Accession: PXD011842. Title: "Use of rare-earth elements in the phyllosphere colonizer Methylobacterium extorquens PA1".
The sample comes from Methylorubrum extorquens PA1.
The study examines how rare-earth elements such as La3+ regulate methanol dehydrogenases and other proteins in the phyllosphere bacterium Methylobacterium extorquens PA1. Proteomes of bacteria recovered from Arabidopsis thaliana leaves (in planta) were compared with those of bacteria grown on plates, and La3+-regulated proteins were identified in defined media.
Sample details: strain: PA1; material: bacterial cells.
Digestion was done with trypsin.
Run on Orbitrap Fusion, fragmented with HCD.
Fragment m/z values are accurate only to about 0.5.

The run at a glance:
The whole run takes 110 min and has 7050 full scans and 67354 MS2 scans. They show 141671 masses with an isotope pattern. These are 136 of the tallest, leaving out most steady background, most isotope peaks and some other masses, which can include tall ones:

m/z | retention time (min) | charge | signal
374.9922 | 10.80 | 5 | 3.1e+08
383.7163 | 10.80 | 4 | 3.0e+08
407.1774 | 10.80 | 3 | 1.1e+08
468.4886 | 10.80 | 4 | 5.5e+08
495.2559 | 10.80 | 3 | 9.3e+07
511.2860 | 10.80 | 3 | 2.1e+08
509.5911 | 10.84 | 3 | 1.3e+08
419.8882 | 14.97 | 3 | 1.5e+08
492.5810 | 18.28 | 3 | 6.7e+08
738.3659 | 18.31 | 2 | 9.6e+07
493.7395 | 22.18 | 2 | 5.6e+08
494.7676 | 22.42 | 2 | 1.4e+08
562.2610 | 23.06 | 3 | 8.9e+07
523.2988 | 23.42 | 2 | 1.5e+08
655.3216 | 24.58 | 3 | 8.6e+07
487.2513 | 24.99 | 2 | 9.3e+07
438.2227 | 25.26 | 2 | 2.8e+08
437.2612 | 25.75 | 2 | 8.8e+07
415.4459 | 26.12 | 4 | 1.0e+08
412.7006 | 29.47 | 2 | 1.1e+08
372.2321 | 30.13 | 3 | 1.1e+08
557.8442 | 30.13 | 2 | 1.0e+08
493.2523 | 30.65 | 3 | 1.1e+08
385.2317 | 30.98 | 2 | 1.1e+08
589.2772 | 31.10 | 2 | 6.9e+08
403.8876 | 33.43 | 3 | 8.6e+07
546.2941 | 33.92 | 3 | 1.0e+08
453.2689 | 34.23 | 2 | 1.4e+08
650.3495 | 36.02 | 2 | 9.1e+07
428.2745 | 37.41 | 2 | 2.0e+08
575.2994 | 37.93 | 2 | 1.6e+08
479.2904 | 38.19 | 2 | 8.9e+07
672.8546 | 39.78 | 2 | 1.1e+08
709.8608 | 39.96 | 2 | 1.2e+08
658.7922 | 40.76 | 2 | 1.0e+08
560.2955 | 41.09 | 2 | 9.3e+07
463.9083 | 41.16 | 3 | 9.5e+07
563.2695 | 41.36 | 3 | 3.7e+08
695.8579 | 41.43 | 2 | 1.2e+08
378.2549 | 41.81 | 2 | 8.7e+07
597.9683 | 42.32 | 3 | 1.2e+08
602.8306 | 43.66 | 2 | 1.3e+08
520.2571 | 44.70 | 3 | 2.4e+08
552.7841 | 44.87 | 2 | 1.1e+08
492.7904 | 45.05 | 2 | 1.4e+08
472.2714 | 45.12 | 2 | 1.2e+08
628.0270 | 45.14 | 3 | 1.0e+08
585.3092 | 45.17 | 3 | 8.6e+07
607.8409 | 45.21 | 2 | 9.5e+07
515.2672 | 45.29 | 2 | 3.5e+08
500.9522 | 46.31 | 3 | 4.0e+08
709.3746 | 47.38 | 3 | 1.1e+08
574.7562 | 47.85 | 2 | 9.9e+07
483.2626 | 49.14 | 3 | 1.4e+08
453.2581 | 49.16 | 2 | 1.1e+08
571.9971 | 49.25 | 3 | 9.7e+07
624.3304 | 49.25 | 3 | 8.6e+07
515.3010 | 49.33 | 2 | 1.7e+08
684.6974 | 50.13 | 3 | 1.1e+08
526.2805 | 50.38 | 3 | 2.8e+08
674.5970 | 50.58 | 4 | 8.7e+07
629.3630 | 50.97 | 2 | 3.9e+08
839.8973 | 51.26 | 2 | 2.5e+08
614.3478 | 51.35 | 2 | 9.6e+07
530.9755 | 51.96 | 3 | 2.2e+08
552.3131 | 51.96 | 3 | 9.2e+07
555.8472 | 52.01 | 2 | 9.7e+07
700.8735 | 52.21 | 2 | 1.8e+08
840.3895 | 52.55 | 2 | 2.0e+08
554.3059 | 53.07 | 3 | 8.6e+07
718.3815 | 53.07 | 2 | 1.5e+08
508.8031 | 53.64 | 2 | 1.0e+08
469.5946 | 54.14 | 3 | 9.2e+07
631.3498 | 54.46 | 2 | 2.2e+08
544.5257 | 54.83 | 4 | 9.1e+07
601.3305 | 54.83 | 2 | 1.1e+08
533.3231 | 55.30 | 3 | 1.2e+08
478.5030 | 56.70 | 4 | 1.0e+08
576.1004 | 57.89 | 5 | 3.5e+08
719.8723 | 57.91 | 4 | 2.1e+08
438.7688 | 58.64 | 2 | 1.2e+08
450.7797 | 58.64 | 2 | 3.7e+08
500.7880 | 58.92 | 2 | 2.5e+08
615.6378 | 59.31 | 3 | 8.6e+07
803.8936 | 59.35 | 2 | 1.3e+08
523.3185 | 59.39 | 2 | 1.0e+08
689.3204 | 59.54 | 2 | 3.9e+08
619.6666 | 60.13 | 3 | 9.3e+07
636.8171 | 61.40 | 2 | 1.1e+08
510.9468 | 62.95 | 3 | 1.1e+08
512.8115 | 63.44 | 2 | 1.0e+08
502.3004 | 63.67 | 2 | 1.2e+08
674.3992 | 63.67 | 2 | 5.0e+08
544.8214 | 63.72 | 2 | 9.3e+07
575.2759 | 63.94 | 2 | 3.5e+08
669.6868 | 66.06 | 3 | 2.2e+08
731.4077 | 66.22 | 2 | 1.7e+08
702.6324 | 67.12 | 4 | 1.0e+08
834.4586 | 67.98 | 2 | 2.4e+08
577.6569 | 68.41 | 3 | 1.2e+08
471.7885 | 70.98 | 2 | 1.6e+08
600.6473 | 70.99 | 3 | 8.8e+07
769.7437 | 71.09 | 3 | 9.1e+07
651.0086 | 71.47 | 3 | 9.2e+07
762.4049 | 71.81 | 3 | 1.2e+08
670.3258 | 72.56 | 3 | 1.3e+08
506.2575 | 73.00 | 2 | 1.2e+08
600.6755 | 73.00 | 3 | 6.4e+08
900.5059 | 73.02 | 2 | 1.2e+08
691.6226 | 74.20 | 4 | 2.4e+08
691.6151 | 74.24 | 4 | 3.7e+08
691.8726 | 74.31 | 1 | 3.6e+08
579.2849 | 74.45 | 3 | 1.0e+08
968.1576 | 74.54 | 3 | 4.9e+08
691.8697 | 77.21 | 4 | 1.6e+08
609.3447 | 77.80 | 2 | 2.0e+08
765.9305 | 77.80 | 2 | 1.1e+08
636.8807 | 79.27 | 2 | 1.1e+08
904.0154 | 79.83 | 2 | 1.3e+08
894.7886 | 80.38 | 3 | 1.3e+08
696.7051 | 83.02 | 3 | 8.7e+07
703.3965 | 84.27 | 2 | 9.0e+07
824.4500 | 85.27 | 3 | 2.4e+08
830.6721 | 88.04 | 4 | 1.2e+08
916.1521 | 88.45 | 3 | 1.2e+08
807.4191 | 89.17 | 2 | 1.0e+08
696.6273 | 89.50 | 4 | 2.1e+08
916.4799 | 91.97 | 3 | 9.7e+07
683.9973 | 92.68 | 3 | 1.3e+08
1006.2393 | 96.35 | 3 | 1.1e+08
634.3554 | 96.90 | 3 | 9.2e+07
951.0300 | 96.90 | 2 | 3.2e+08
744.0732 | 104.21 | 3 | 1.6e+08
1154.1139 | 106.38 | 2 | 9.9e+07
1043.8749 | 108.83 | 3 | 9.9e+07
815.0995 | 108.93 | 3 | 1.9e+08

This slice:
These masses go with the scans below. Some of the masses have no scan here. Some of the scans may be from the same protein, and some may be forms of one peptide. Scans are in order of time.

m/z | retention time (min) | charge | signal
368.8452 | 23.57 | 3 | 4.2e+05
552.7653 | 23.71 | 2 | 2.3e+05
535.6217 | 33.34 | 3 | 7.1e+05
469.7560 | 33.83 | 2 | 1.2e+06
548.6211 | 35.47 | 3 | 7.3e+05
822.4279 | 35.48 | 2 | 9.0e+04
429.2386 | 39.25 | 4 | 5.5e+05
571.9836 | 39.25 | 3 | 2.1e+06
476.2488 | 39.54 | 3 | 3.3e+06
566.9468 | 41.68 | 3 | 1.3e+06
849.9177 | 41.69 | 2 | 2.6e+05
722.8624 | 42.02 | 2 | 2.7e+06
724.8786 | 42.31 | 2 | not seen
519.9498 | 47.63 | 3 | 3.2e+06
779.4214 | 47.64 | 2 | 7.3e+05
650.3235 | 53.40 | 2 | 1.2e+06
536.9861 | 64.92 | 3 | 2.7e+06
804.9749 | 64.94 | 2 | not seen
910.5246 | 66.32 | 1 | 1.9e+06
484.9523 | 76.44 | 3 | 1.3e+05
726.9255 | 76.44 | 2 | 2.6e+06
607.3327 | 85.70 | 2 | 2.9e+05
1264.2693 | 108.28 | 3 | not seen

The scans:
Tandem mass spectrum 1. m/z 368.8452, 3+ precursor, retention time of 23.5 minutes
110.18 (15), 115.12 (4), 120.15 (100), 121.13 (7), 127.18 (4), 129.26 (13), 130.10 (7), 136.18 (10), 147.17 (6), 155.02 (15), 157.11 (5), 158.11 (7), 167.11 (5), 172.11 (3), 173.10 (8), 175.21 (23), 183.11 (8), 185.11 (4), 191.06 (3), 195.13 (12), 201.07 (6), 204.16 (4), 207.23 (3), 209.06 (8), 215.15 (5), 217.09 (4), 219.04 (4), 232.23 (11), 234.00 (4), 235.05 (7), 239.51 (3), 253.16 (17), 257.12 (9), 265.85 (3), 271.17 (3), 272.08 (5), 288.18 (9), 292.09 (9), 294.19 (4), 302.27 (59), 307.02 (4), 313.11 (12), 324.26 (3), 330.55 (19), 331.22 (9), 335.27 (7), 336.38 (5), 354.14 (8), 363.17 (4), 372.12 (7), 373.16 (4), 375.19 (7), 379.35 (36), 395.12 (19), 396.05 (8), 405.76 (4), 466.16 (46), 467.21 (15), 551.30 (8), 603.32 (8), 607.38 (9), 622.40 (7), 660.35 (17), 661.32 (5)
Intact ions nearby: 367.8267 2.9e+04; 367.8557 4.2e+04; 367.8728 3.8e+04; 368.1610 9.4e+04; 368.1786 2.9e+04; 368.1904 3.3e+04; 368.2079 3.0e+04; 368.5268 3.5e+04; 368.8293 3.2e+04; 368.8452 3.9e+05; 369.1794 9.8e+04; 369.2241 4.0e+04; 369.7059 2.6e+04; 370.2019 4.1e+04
Match: EAFPGHAYGR (confidence 0.99)
Source protein: Insulinase family protein (BK022_13045, A0A1S1P8R0, Methylorubrum extorquens)
Ion assignments:
* 120.15 = imm F
* 302.27 = y5++
* 466.16 = y4
* 379.35 = y7++
* 175.21 = y1
* 330.55 = y6++
* 395.12 = y3
* 660.35 = y6
* 467.21 = y4 iso1
* 110.18 = imm H
* 232.23 = y2
* 136.18 = imm Y
* 183.11 = b2-H2O
* 173.10 = a2
* 603.32 = y5
* 201.07 = b2
* 661.32 = y6 iso1

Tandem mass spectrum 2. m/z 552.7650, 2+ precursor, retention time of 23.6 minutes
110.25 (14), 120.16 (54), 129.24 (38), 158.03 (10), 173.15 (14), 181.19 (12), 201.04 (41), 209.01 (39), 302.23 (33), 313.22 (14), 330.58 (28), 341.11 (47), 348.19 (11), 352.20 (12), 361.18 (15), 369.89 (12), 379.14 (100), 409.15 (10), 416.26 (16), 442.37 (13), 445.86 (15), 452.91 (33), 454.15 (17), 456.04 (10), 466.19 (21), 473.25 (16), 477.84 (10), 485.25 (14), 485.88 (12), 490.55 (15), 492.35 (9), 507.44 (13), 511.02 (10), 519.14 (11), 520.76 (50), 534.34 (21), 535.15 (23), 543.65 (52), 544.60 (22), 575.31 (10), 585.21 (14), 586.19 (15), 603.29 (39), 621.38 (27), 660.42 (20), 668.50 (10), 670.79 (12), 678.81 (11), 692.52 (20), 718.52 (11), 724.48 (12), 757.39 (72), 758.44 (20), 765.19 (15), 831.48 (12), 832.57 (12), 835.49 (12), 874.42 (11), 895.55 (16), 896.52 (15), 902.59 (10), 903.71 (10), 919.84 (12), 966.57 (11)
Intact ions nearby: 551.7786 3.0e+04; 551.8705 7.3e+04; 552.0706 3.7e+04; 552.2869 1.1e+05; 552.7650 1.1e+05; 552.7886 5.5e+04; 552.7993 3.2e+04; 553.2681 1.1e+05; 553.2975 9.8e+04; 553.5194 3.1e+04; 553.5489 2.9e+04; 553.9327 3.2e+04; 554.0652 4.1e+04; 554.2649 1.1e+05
The same neutral mass as scan 1, at another charge and at about the same time. Recurring here: that scan's b2, y4, y5, y5++, y6 and y7++.
Match: EAFPGHAYGR (confidence 0.99)
Source protein: Insulinase family protein (BK022_13045, A0A1S1P8R0, Methylorubrum extorquens)
Ion assignments:
* 379.14 = y7++
* 757.39 = y7
* 120.16 = imm F
* 543.65 = p-H2O++
* 201.04 = b2
* 603.29 = y5
* 302.23 = y5++
* 452.91 = y8++
* 466.19 = y4
* 660.42 = y6
* 758.44 = y7 iso1
* 173.15 = a2
* 348.19 = b3

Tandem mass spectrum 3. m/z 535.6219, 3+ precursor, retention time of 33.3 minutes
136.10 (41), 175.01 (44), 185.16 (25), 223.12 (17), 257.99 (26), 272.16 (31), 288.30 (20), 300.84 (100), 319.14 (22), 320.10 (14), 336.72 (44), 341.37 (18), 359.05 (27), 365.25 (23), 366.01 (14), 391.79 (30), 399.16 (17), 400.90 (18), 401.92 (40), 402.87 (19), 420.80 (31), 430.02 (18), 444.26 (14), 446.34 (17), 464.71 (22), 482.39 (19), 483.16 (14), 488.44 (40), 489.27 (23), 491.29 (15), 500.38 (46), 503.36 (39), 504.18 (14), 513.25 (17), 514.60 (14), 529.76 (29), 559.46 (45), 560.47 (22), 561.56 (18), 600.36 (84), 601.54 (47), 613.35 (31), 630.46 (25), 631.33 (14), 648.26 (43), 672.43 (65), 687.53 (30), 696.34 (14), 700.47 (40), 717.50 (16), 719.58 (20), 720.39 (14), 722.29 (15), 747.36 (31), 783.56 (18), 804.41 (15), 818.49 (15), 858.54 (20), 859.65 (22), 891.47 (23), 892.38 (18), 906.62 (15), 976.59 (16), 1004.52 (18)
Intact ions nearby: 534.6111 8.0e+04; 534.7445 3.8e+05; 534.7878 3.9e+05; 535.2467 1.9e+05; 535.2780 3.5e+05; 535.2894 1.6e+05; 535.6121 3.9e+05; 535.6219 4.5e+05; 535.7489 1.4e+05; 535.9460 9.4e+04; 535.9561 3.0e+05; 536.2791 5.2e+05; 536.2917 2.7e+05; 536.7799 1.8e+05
Match: RGLAYSVGTSLTSHR (confidence 0.99)
Source protein: Insulinase family protein (BK022_13045, A0A1S1P8R0, Methylorubrum extorquens)
Ion assignments:
* 500.38 = y4
* 175.01 = y1
* 648.26 = b6
* 136.10 = imm Y
* 700.47 = y6
* 613.35 = y5
* 747.36 = b7
* 529.76 = p-H2O+++
* 365.25 = b7-H2O++
* 464.71 = y13+++
* 858.54 = y8
* 430.02 = y8++
* 399.16 = y3
* 804.41 = b8
* 444.26 = b9-H2O++
* 696.34 = y13++

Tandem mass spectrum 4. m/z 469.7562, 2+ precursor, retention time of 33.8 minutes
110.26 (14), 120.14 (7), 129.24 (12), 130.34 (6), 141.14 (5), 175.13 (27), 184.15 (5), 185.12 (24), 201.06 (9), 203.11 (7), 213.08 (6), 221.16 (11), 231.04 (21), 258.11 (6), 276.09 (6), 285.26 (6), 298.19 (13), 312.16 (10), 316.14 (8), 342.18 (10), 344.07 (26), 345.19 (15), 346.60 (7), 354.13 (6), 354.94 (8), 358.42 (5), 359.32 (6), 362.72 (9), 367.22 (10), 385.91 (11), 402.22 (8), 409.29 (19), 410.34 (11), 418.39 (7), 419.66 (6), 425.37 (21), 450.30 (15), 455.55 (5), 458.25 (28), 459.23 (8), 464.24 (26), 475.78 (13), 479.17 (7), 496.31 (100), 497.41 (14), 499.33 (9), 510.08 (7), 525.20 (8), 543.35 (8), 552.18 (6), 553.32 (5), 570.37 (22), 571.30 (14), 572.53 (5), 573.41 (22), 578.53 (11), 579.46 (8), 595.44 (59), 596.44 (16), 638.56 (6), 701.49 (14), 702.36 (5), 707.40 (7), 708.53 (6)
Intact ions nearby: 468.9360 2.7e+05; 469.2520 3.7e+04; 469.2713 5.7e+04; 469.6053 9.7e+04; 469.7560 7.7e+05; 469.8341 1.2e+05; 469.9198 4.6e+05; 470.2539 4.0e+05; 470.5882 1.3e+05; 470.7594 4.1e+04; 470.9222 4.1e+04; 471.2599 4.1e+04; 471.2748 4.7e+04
Match: DDLVALHR (confidence 0.99)
Source protein: Insulinase family protein (BK022_13045, A0A1S1P8R0, Methylorubrum extorquens)
Ion assignments:
* 496.31 = y4
* 595.44 = y5
* 175.13 = y1
* 344.07 = b3
* 231.04 = b2
* 425.37 = y3
* 596.44 = y5 iso1
* 497.41 = y4 iso1
* 298.19 = y5++
* 312.16 = y2
* 354.94 = y6++
* 316.14 = a3
* 203.11 = a2
* 213.08 = b2-H2O

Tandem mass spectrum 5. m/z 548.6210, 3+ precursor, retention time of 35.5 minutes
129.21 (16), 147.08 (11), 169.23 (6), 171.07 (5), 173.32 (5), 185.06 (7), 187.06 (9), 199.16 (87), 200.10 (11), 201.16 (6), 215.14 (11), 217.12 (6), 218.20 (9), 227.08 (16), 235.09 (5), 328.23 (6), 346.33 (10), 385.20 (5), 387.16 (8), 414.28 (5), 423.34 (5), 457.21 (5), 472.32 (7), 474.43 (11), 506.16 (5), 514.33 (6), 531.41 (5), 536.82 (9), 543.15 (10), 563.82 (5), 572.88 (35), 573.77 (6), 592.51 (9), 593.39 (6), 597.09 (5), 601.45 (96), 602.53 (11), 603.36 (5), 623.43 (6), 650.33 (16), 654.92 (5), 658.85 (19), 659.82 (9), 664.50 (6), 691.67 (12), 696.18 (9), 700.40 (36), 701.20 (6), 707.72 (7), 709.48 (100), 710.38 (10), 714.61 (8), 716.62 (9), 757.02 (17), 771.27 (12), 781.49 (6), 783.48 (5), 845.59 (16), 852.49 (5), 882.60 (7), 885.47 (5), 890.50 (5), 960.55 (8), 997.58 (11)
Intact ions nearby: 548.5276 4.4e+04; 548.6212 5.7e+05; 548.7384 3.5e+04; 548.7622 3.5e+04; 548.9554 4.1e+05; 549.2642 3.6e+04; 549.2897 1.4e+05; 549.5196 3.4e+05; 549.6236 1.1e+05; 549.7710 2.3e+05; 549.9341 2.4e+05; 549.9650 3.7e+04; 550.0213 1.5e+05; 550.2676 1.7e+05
Match: LITDGPSDEELQKAK (confidence 0.99)
Source protein: Insulinase family protein (BK022_13045, A0A1S1P8R0, Methylorubrum extorquens)
Ion assignments:
* 709.48 = y13++
* 601.45 = y11++
* 199.16 = a2
* 700.40 = y13-H2O++
* 572.88 = y10++
* 658.85 = y12++
* 757.02 = y14-H2O++
* 227.08 = b2
* 845.59 = y7
* 129.21 = y1-H2O
* 474.43 = y4
* 147.08 = y1
* 346.33 = y3
* 592.51 = y11-H2O++
* 716.62 = y6
* 218.20 = y2
* 960.55 = y8
* 781.49 = b8-H2O
* 423.34 = y7++

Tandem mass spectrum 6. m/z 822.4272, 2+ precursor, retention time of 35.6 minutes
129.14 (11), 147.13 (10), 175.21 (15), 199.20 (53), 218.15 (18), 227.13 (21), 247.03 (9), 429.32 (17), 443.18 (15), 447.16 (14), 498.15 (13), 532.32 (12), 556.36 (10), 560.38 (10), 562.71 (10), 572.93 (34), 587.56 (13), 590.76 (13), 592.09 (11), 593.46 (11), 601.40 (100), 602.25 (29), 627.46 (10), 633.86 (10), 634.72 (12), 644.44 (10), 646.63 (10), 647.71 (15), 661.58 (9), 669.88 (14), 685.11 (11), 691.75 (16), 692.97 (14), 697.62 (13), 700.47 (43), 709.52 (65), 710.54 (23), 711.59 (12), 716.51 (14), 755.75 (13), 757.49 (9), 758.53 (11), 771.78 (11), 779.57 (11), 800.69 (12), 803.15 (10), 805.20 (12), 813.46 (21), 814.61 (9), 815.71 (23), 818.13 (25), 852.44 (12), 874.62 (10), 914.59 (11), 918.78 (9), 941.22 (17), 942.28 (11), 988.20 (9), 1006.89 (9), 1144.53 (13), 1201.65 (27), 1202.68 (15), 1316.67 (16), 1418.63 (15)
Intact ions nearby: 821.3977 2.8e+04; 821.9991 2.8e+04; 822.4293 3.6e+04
The same neutral mass as scan 5, in a different charge state and at about the same time. Shared peaks include that scan's b2, y1, y2, y6, y10++, y11++ and y13++.
Match: LITDGPSDEELQKAK (confidence 0.99)
Source protein: Insulinase family protein (BK022_13045, A0A1S1P8R0, Methylorubrum extorquens)
Ion assignments:
* 601.40 = y11++
* 709.52 = y13++
* 199.20 = a2
* 700.47 = y13-H2O++
* 572.93 = y10++
* 1201.65 = y11
* 813.46 = p-H2O++
* 227.13 = b2
* 218.15 = y2
* 1316.67 = y12
* 1202.68 = y11 iso1
* 443.18 = b4
* 716.51 = y6
* 1144.53 = y10
* 129.14 = y1-H2O
* 147.13 = y1

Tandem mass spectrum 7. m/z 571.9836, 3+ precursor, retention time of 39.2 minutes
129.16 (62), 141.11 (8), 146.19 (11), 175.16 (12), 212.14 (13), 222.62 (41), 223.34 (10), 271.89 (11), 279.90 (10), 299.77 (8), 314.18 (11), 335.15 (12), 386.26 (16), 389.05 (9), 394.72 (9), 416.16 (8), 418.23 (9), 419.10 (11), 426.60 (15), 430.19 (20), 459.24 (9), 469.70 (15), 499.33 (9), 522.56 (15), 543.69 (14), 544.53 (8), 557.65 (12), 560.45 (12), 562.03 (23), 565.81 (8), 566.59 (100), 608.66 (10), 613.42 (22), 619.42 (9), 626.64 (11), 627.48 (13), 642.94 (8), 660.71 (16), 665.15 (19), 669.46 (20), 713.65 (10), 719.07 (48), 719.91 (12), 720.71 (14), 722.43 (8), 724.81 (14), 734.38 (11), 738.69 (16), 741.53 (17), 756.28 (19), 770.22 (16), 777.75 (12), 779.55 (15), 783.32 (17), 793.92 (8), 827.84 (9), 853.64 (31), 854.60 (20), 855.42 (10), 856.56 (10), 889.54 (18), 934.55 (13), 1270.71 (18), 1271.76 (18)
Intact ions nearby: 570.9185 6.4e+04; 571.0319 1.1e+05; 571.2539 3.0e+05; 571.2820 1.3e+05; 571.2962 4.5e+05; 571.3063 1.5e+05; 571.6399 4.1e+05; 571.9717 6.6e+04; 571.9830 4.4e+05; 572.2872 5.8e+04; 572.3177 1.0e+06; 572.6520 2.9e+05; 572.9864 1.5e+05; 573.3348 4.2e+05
Match: RNDLVASVTQADIRR (confidence 0.99)
Source protein: Insulinase family protein (BK022_13045, A0A1S1P8R0, Methylorubrum extorquens)
Ion assignments:
* 129.16 = a1
* 222.62 = y3++
* 613.42 = y5-NH3
* 430.19 = y7++
* 669.46 = b6
* 665.15 = y12++
* 756.28 = b7
* 1270.71 = b12
* 1271.76 = b12 iso1
* 741.53 = y6-NH3
* 386.26 = b3
* 779.55 = y14++
* 175.16 = y1
* 608.66 = y11++
* 499.33 = b4
* 299.77 = b5++
* 722.43 = y13++

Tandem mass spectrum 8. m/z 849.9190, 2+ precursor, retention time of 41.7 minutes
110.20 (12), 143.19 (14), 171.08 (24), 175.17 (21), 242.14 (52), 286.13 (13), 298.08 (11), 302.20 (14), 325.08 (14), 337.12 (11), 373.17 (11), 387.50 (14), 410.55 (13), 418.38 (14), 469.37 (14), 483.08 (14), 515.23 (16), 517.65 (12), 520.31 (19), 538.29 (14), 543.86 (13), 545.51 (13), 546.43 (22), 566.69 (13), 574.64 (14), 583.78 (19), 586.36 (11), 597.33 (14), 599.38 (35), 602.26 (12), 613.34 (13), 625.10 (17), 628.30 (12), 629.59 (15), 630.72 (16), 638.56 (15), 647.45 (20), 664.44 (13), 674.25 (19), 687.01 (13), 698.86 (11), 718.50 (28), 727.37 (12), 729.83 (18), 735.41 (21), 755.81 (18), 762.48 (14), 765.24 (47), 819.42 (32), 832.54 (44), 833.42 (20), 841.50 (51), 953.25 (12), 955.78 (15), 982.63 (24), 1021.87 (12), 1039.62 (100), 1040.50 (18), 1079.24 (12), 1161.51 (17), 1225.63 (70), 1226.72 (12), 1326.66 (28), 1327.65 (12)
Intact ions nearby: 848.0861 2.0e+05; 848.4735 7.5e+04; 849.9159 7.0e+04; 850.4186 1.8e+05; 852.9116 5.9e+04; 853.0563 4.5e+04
Match: AVAMTWGYTATKNER (confidence 0.99)
Source protein: Insulinase family protein (BK022_13045, A0A1S1P8R0, Methylorubrum extorquens)
Ion assignments:
* 1039.62 = y9
* 1225.63 = y10
* 242.14 = b3
* 765.24 = y13++
* 819.42 = y7
* 1326.66 = y11
* 718.50 = y6
* 171.08 = b2
* 982.63 = y8
* 546.43 = y4
* 175.17 = y1
* 647.45 = y5
* 520.31 = y9++
* 1040.50 = y9 iso1
* 143.19 = a2
* 418.38 = y3
* 613.34 = y10++
* 410.55 = y7++
* 286.13 = y2-H2O
* 1226.72 = y10 iso1
* 1327.65 = y11 iso1
* 373.17 = b4

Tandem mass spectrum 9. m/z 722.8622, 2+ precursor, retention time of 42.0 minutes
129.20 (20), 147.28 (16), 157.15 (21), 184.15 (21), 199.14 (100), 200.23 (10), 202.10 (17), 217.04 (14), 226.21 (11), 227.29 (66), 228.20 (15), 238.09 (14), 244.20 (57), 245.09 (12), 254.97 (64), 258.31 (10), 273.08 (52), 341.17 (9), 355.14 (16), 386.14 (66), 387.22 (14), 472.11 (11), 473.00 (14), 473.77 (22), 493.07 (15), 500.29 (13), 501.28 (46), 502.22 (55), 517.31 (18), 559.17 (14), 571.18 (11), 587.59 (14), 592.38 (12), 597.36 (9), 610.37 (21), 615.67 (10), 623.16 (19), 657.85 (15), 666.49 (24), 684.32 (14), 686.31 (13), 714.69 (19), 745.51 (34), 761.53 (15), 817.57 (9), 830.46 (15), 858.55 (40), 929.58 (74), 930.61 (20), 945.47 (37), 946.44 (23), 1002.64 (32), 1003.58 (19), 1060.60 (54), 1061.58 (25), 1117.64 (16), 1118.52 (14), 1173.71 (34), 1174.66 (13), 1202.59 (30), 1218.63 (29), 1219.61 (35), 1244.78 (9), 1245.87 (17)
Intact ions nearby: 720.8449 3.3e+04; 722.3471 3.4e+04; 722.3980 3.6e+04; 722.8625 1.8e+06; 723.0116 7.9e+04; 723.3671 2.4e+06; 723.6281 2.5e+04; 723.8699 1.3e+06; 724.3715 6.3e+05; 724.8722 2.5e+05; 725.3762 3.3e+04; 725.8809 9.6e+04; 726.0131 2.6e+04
Compared with scan 6, the neutral mass is about 199.13 Da lighter. Shared peaks include that scan's b2 and y1. Shifted by that mass, divided by the ion's charge: scan 6's y6 to 517.31 (y4 here), y10 to 945.47 (y8 here), y11 to 1002.64 (y9 here), y11++ to 502.22 (y9++ here), y12 to 1117.64 (y10 here).
Match: LITDGPSDEELQK (confidence 0.99)
Source protein: Insulinase family protein (BK022_13045, A0A1S1P8R0, Methylorubrum extorquens)
Ion assignments:
* 199.14 = a2
* 227.29 = b2
* 502.22 = y9++
* 945.47 = y8
* 1002.64 = y9
* 1218.63 = y11
* 666.49 = b7-H2O or y12++
* 946.44 = y8 iso1
* 129.20 = y1-H2O
* 1003.58 = y9 iso1
* 517.31 = y4
* 147.28 = y1
* 1117.64 = y10
* 830.46 = y7-H2O
* 761.53 = y6
* 1118.52 = y10 iso1
* 684.32 = b7
* 500.29 = b5
* 258.31 = y2-NH3
* 597.36 = b6

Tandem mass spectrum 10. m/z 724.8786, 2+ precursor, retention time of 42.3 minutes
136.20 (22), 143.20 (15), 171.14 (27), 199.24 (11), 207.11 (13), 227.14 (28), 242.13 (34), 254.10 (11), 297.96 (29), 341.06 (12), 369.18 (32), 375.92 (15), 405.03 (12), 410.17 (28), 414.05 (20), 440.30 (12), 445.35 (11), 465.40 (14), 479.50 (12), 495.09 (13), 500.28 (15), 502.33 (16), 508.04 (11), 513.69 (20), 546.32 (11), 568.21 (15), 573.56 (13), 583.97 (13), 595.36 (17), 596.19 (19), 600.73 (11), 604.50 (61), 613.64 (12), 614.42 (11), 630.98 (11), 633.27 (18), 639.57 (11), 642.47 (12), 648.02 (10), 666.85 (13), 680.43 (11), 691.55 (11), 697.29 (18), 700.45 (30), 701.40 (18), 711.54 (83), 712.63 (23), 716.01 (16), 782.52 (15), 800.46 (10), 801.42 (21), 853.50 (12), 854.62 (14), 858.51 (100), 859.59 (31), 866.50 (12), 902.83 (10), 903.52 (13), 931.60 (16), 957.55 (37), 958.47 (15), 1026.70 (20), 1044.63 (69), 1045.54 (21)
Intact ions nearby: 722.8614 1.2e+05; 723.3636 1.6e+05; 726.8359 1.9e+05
Relative to scan 3, the neutral mass is about 156.10 Da lighter. Recurring here: that scan's y4, y6 and y8.
Match: GLAYSVGTSLTSHR (confidence 0.99)
Source protein: Insulinase family protein (BK022_13045, A0A1S1P8R0, Methylorubrum extorquens)
Ion assignments:
* 858.51 = y8
* 1044.63 = y10
* 604.50 = y11++
* 957.55 = y9
* 242.13 = b3
* 859.59 = y8 iso1
* 700.45 = y6
* 171.14 = b2
* 136.20 = imm Y
* 1045.54 = y10 iso1
* 801.42 = y7
* 701.40 = y6 iso1
* 595.36 = y5-H2O or y11-H2O++
* 931.60 = b10-H2O
* 716.01 = p-H2O++
* 958.47 = y9 iso1
* 143.20 = a2
* 500.28 = y4
* 479.50 = y9++

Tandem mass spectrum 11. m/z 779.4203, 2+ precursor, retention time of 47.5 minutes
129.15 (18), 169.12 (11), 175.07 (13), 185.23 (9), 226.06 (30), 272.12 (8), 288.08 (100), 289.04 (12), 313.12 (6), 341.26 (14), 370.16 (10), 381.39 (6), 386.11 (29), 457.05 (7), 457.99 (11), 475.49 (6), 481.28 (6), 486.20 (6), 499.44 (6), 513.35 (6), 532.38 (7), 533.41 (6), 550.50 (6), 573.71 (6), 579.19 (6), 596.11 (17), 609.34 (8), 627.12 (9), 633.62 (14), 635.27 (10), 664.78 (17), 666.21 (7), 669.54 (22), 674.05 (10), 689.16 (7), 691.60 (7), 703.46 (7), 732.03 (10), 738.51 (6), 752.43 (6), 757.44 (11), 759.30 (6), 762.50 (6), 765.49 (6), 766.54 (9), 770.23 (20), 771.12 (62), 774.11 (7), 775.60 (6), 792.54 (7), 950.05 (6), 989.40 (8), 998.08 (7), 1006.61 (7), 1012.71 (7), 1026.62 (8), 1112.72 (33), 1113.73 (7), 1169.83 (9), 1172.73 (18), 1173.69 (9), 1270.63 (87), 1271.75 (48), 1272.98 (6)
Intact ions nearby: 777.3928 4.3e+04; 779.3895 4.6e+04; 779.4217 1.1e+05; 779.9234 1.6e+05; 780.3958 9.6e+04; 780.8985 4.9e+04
Compared with scan 7, this peptide measures about 156.10 Da lighter. Recurring here: that scan's b3, b4, b6, b12 and y1.
Match: RNDLVASVTQADIR (confidence 0.90)
Source protein: Insulinase family protein (BK022_13045, A0A1S1P8R0, Methylorubrum extorquens)
Ion assignments:
* 288.08 = y2
* 1270.63 = b12
* 1271.75 = b12 iso1
* 386.11 = b3
* 669.54 = b6
* 770.23 = p-H2O++
* 1172.73 = y11
* 129.15 = a1
* 175.07 = y1
* 1173.69 = y11 iso1
* 703.46 = y6
* 481.28 = b4-H2O
* 738.51 = b7-H2O
* 499.44 = b4

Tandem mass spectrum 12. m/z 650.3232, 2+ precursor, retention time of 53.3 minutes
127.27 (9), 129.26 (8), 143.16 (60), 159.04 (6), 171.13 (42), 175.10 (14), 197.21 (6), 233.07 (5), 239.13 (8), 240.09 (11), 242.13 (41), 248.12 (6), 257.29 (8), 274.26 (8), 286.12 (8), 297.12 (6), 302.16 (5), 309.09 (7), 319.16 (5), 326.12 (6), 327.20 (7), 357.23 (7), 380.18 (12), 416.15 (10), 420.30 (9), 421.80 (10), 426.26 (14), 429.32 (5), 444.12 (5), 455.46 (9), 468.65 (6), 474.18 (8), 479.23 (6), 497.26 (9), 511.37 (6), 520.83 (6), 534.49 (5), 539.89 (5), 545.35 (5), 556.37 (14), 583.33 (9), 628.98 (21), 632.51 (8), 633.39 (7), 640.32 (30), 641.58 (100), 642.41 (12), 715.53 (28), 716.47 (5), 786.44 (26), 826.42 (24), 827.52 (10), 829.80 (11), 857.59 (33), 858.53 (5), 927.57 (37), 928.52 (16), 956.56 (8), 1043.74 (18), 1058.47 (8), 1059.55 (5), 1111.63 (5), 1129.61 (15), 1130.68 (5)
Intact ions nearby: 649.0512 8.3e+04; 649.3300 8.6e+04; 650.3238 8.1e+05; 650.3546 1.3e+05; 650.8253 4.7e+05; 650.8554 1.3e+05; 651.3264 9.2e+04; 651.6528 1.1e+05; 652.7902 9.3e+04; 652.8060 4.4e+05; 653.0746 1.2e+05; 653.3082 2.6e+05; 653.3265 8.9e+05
Compared with scan 8, this peptide measures about 399.19 Da lighter. Recurring here: that scan's b2 and b3. Shifted by that mass: that scan's y5 to 248.12 (y2 here), y6 to 319.16 (y3 here), y7 to 420.30 (y4 here), y8 to 583.33 (y5 here), y9 to 640.32 (y6 here).
Match: AVAMTWGYTATK (confidence 0.99)
Source protein: Insulinase family protein (BK022_13045, A0A1S1P8R0, Methylorubrum extorquens)
Ion assignments:
* 641.58 = p-H2O++
* 143.16 = a2
* 171.13 = b2
* 242.13 = b3
* 927.57 = y8
* 640.32 = y6
* 826.42 = y7
* 928.52 = y8 iso1
* 1129.61 = y10
* 556.37 = y10-H2O++
* 827.52 = y7 iso1
* 455.46 = y8-H2O++
* 420.30 = y4
* 583.33 = y5
* 1058.47 = y9
* 474.18 = b5
* 159.04 = imm W
* 248.12 = y2
* 1130.68 = y10 iso1
* 1111.63 = y10-H2O
* 302.16 = y3-NH3
* 319.16 = y3
* 1059.55 = y9 iso1

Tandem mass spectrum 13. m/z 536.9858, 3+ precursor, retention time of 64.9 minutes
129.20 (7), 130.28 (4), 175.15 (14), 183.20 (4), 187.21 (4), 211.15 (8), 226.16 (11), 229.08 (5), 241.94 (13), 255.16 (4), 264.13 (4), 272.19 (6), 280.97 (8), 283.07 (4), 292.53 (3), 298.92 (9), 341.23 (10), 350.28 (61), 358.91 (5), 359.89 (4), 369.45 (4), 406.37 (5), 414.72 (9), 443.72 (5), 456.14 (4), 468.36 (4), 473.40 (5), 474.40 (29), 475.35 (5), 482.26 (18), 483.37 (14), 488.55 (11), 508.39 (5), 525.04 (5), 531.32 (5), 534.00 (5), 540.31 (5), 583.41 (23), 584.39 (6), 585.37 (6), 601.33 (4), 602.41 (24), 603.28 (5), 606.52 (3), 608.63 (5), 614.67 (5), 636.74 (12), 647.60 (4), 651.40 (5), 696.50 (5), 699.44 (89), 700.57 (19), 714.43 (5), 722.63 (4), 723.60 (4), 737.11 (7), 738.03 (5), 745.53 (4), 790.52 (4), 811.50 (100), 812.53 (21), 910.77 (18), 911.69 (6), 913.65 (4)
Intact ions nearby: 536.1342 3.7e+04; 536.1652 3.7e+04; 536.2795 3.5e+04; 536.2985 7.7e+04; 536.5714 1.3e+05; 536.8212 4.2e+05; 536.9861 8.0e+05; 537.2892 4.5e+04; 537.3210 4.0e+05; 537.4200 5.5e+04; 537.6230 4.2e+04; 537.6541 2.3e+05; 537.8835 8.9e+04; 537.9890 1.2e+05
Match: RIVVDLDVPQSVIR (confidence 0.99)
Source protein: Insulinase family protein (BK022_13045, A0A1S1P8R0, Methylorubrum extorquens)
Ion assignments:
* 811.50 = b7
* 699.44 = y6
* 350.28 = y6++
* 474.40 = y4
* 602.41 = y5
* 583.41 = b5
* 812.53 = b7 iso1
* 700.57 = y6 iso1
* 175.15 = y1
* 341.23 = a3
* 129.20 = a1
* 475.35 = y4 iso1
* 696.50 = b6
* 603.28 = y5 iso1
* 406.37 = b7++
* 913.65 = y8
* 468.36 = b4

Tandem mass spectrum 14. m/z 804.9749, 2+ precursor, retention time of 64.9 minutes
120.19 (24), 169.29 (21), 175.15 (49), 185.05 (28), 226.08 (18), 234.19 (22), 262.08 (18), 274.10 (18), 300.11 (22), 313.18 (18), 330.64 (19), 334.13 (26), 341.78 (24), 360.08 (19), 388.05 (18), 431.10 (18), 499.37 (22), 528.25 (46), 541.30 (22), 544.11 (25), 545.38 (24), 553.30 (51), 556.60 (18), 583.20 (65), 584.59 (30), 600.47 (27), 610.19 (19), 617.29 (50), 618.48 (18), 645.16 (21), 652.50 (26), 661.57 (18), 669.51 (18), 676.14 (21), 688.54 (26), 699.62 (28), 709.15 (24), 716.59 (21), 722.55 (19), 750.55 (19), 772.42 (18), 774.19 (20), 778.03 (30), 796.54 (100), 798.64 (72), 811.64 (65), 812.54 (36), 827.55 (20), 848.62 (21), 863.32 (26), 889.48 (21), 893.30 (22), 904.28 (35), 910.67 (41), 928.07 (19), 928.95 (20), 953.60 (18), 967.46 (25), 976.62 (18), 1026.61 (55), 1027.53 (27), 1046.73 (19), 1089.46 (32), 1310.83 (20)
The same neutral mass as scan 13, at another charge and at about the same time. Recurring here: scan 13's b5, b7, y1 and y6.
Match: RIVVDLDVPQSVIR (confidence 0.90)
Source protein: Insulinase family protein (BK022_13045, A0A1S1P8R0, Methylorubrum extorquens)
Ion assignments:
* 798.64 = y7
* 583.20 = b5
* 811.64 = b7
* 1026.61 = y9
* 175.15 = y1
* 910.67 = b8
* 812.54 = b7 iso1
* 699.62 = y6
* 1027.53 = y9 iso1
* 661.57 = b12++ or y12-H2O++

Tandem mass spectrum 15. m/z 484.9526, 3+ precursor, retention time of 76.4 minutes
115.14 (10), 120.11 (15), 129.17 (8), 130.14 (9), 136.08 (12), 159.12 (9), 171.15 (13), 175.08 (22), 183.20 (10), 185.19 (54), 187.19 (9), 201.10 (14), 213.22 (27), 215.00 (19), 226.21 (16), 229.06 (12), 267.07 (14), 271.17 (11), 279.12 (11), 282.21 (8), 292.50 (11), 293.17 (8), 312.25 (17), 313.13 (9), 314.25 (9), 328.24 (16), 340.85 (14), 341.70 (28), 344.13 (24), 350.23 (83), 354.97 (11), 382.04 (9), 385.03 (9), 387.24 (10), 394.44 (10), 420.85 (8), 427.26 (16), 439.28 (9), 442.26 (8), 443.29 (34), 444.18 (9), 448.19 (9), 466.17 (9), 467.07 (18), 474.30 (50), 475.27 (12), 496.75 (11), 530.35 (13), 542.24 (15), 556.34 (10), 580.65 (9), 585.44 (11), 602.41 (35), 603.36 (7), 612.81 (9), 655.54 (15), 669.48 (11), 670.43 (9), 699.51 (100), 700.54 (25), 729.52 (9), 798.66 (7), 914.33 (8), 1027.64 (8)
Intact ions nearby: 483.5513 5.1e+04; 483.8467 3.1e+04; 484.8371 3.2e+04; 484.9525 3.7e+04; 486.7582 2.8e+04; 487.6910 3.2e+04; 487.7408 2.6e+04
Compared with scan 14, this peptide measures about 156.10 Da lighter. Recurring here: scan 14's y1, y6 and y7. Moved by the same mass: scan 14's b5 to 427.26 (b4 here), b7 to 655.54 (b6 here).
Match: IVVDLDVPQSVIR (confidence 0.99)
Source protein: Insulinase family protein (BK022_13045, A0A1S1P8R0, Methylorubrum extorquens)
Ion assignments:
* 699.51 = y6
* 350.23 = y6++
* 185.19 = a2
* 474.30 = y4
* 602.41 = y5
* 213.22 = b2
* 700.54 = y6 iso1
* 175.08 = y1
* 312.25 = b3
* 427.26 = b4
* 328.24 = b6++
* 655.54 = b6
* 475.27 = y4 iso1
* 271.17 = y2-NH3
* 387.24 = y3
* 603.36 = y5 iso1
* 798.66 = y7

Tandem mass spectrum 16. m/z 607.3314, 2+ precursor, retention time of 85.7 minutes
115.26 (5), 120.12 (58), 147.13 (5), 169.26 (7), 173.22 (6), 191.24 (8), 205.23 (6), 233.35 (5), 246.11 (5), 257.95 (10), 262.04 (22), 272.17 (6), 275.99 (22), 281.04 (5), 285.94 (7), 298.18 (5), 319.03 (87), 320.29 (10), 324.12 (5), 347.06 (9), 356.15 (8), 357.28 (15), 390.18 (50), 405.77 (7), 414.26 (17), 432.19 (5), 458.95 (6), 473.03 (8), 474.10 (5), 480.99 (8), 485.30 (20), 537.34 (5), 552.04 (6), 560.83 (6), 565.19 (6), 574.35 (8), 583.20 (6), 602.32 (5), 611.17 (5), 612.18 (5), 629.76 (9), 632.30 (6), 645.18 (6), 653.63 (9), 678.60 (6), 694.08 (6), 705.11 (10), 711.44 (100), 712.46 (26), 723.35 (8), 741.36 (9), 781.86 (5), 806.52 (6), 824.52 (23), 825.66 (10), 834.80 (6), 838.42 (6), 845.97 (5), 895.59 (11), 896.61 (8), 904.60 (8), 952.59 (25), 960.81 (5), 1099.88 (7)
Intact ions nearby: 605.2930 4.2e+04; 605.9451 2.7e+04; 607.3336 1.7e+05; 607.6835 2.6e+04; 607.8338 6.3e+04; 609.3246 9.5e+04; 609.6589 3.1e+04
Match: (carb)-AFGALPEAGPLK (confidence 0.90)
Source protein: Insulinase family protein (BK022_13045, A0A1S1P8R0, Methylorubrum extorquens)
Ion assignments:
* 711.44 = y7
* 319.03 = b3
* 120.12 = imm F
* 390.18 = b4
* 712.46 = y7 iso1
* 952.59 = y10
* 824.52 = y8
* 262.04 = b2
* 485.30 = y5 or b5-H2O
* 414.26 = y4
* 357.28 = y3
* 895.59 = y9
* 825.66 = y8 iso1
* 896.61 = y9 iso1
* 806.52 = y8-H2O
* 147.13 = y1

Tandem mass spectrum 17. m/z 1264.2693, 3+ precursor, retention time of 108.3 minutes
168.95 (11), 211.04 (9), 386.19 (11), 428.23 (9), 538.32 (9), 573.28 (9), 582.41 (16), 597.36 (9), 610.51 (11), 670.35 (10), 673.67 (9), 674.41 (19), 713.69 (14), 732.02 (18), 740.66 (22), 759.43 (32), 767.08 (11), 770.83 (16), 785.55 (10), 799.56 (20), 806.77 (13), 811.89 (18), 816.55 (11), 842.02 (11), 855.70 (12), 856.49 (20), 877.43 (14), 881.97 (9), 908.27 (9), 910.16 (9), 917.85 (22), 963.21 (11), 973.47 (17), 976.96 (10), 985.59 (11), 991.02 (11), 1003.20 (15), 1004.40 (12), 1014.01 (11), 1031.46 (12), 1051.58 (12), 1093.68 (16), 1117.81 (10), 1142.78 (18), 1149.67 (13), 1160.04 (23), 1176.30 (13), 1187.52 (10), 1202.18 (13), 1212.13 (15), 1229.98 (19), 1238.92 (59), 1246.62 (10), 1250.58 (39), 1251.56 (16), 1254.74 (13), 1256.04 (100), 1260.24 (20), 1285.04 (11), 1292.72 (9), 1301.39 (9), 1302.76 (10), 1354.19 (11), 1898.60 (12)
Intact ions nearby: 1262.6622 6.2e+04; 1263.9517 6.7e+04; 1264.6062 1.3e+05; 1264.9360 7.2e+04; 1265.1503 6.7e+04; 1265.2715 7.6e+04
Match: none found

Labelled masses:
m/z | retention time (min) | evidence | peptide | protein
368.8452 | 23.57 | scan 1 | EAFPGHAYGR | Insulinase family protein (A0A1S1P8R0)
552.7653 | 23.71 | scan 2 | EAFPGHAYGR | Insulinase family protein (A0A1S1P8R0)
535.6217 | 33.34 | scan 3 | RGLAYSVGTSLTSHR | Insulinase family protein (A0A1S1P8R0)
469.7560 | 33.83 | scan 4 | DDLVALHR | Insulinase family protein (A0A1S1P8R0)
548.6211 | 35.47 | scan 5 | LITDGPSDEELQKAK | Insulinase family protein (A0A1S1P8R0)
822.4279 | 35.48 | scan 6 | LITDGPSDEELQKAK | Insulinase family protein (A0A1S1P8R0)
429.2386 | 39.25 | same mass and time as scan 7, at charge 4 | RNDLVASVTQADIRR | Insulinase family protein (A0A1S1P8R0)
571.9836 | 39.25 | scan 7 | RNDLVASVTQADIRR | Insulinase family protein (A0A1S1P8R0)
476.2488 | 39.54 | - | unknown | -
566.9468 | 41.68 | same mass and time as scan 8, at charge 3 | AVAMTWGYTATKNER | Insulinase family protein (A0A1S1P8R0)
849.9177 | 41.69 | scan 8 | AVAMTWGYTATKNER | Insulinase family protein (A0A1S1P8R0)
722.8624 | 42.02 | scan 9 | LITDGPSDEELQK | Insulinase family protein (A0A1S1P8R0)
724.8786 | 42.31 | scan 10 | GLAYSVGTSLTSHR | Insulinase family protein (A0A1S1P8R0)
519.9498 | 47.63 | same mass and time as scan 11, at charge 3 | RNDLVASVTQADIR | Insulinase family protein (A0A1S1P8R0)
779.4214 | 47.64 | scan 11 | RNDLVASVTQADIR | Insulinase family protein (A0A1S1P8R0)
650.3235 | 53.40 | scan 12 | AVAMTWGYTATK | Insulinase family protein (A0A1S1P8R0)
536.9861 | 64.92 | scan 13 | RIVVDLDVPQSVIR | Insulinase family protein (A0A1S1P8R0)
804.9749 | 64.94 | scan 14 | RIVVDLDVPQSVIR | Insulinase family protein (A0A1S1P8R0)
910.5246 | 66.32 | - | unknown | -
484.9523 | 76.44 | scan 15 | IVVDLDVPQSVIR | Insulinase family protein (A0A1S1P8R0)
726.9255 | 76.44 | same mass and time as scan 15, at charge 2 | IVVDLDVPQSVIR | Insulinase family protein (A0A1S1P8R0)
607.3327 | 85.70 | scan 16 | (carb)-AFGALPEAGPLK | Insulinase family protein (A0A1S1P8R0)
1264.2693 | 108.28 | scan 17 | unknown | -

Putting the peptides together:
- Scans 1, 2, 3, 4, 5, 6, 7, 8, 9, 10, 11, 12, 13, 14, 15 and 16: 13 peptides of Insulinase family protein (BK022_13045, A0A1S1P8R0, Methylorubrum extorquens). These scans cover residues 160-169, 184-191, 219-230, 243-256, 296-325, 340-354 and 391-405 of its 427 residues.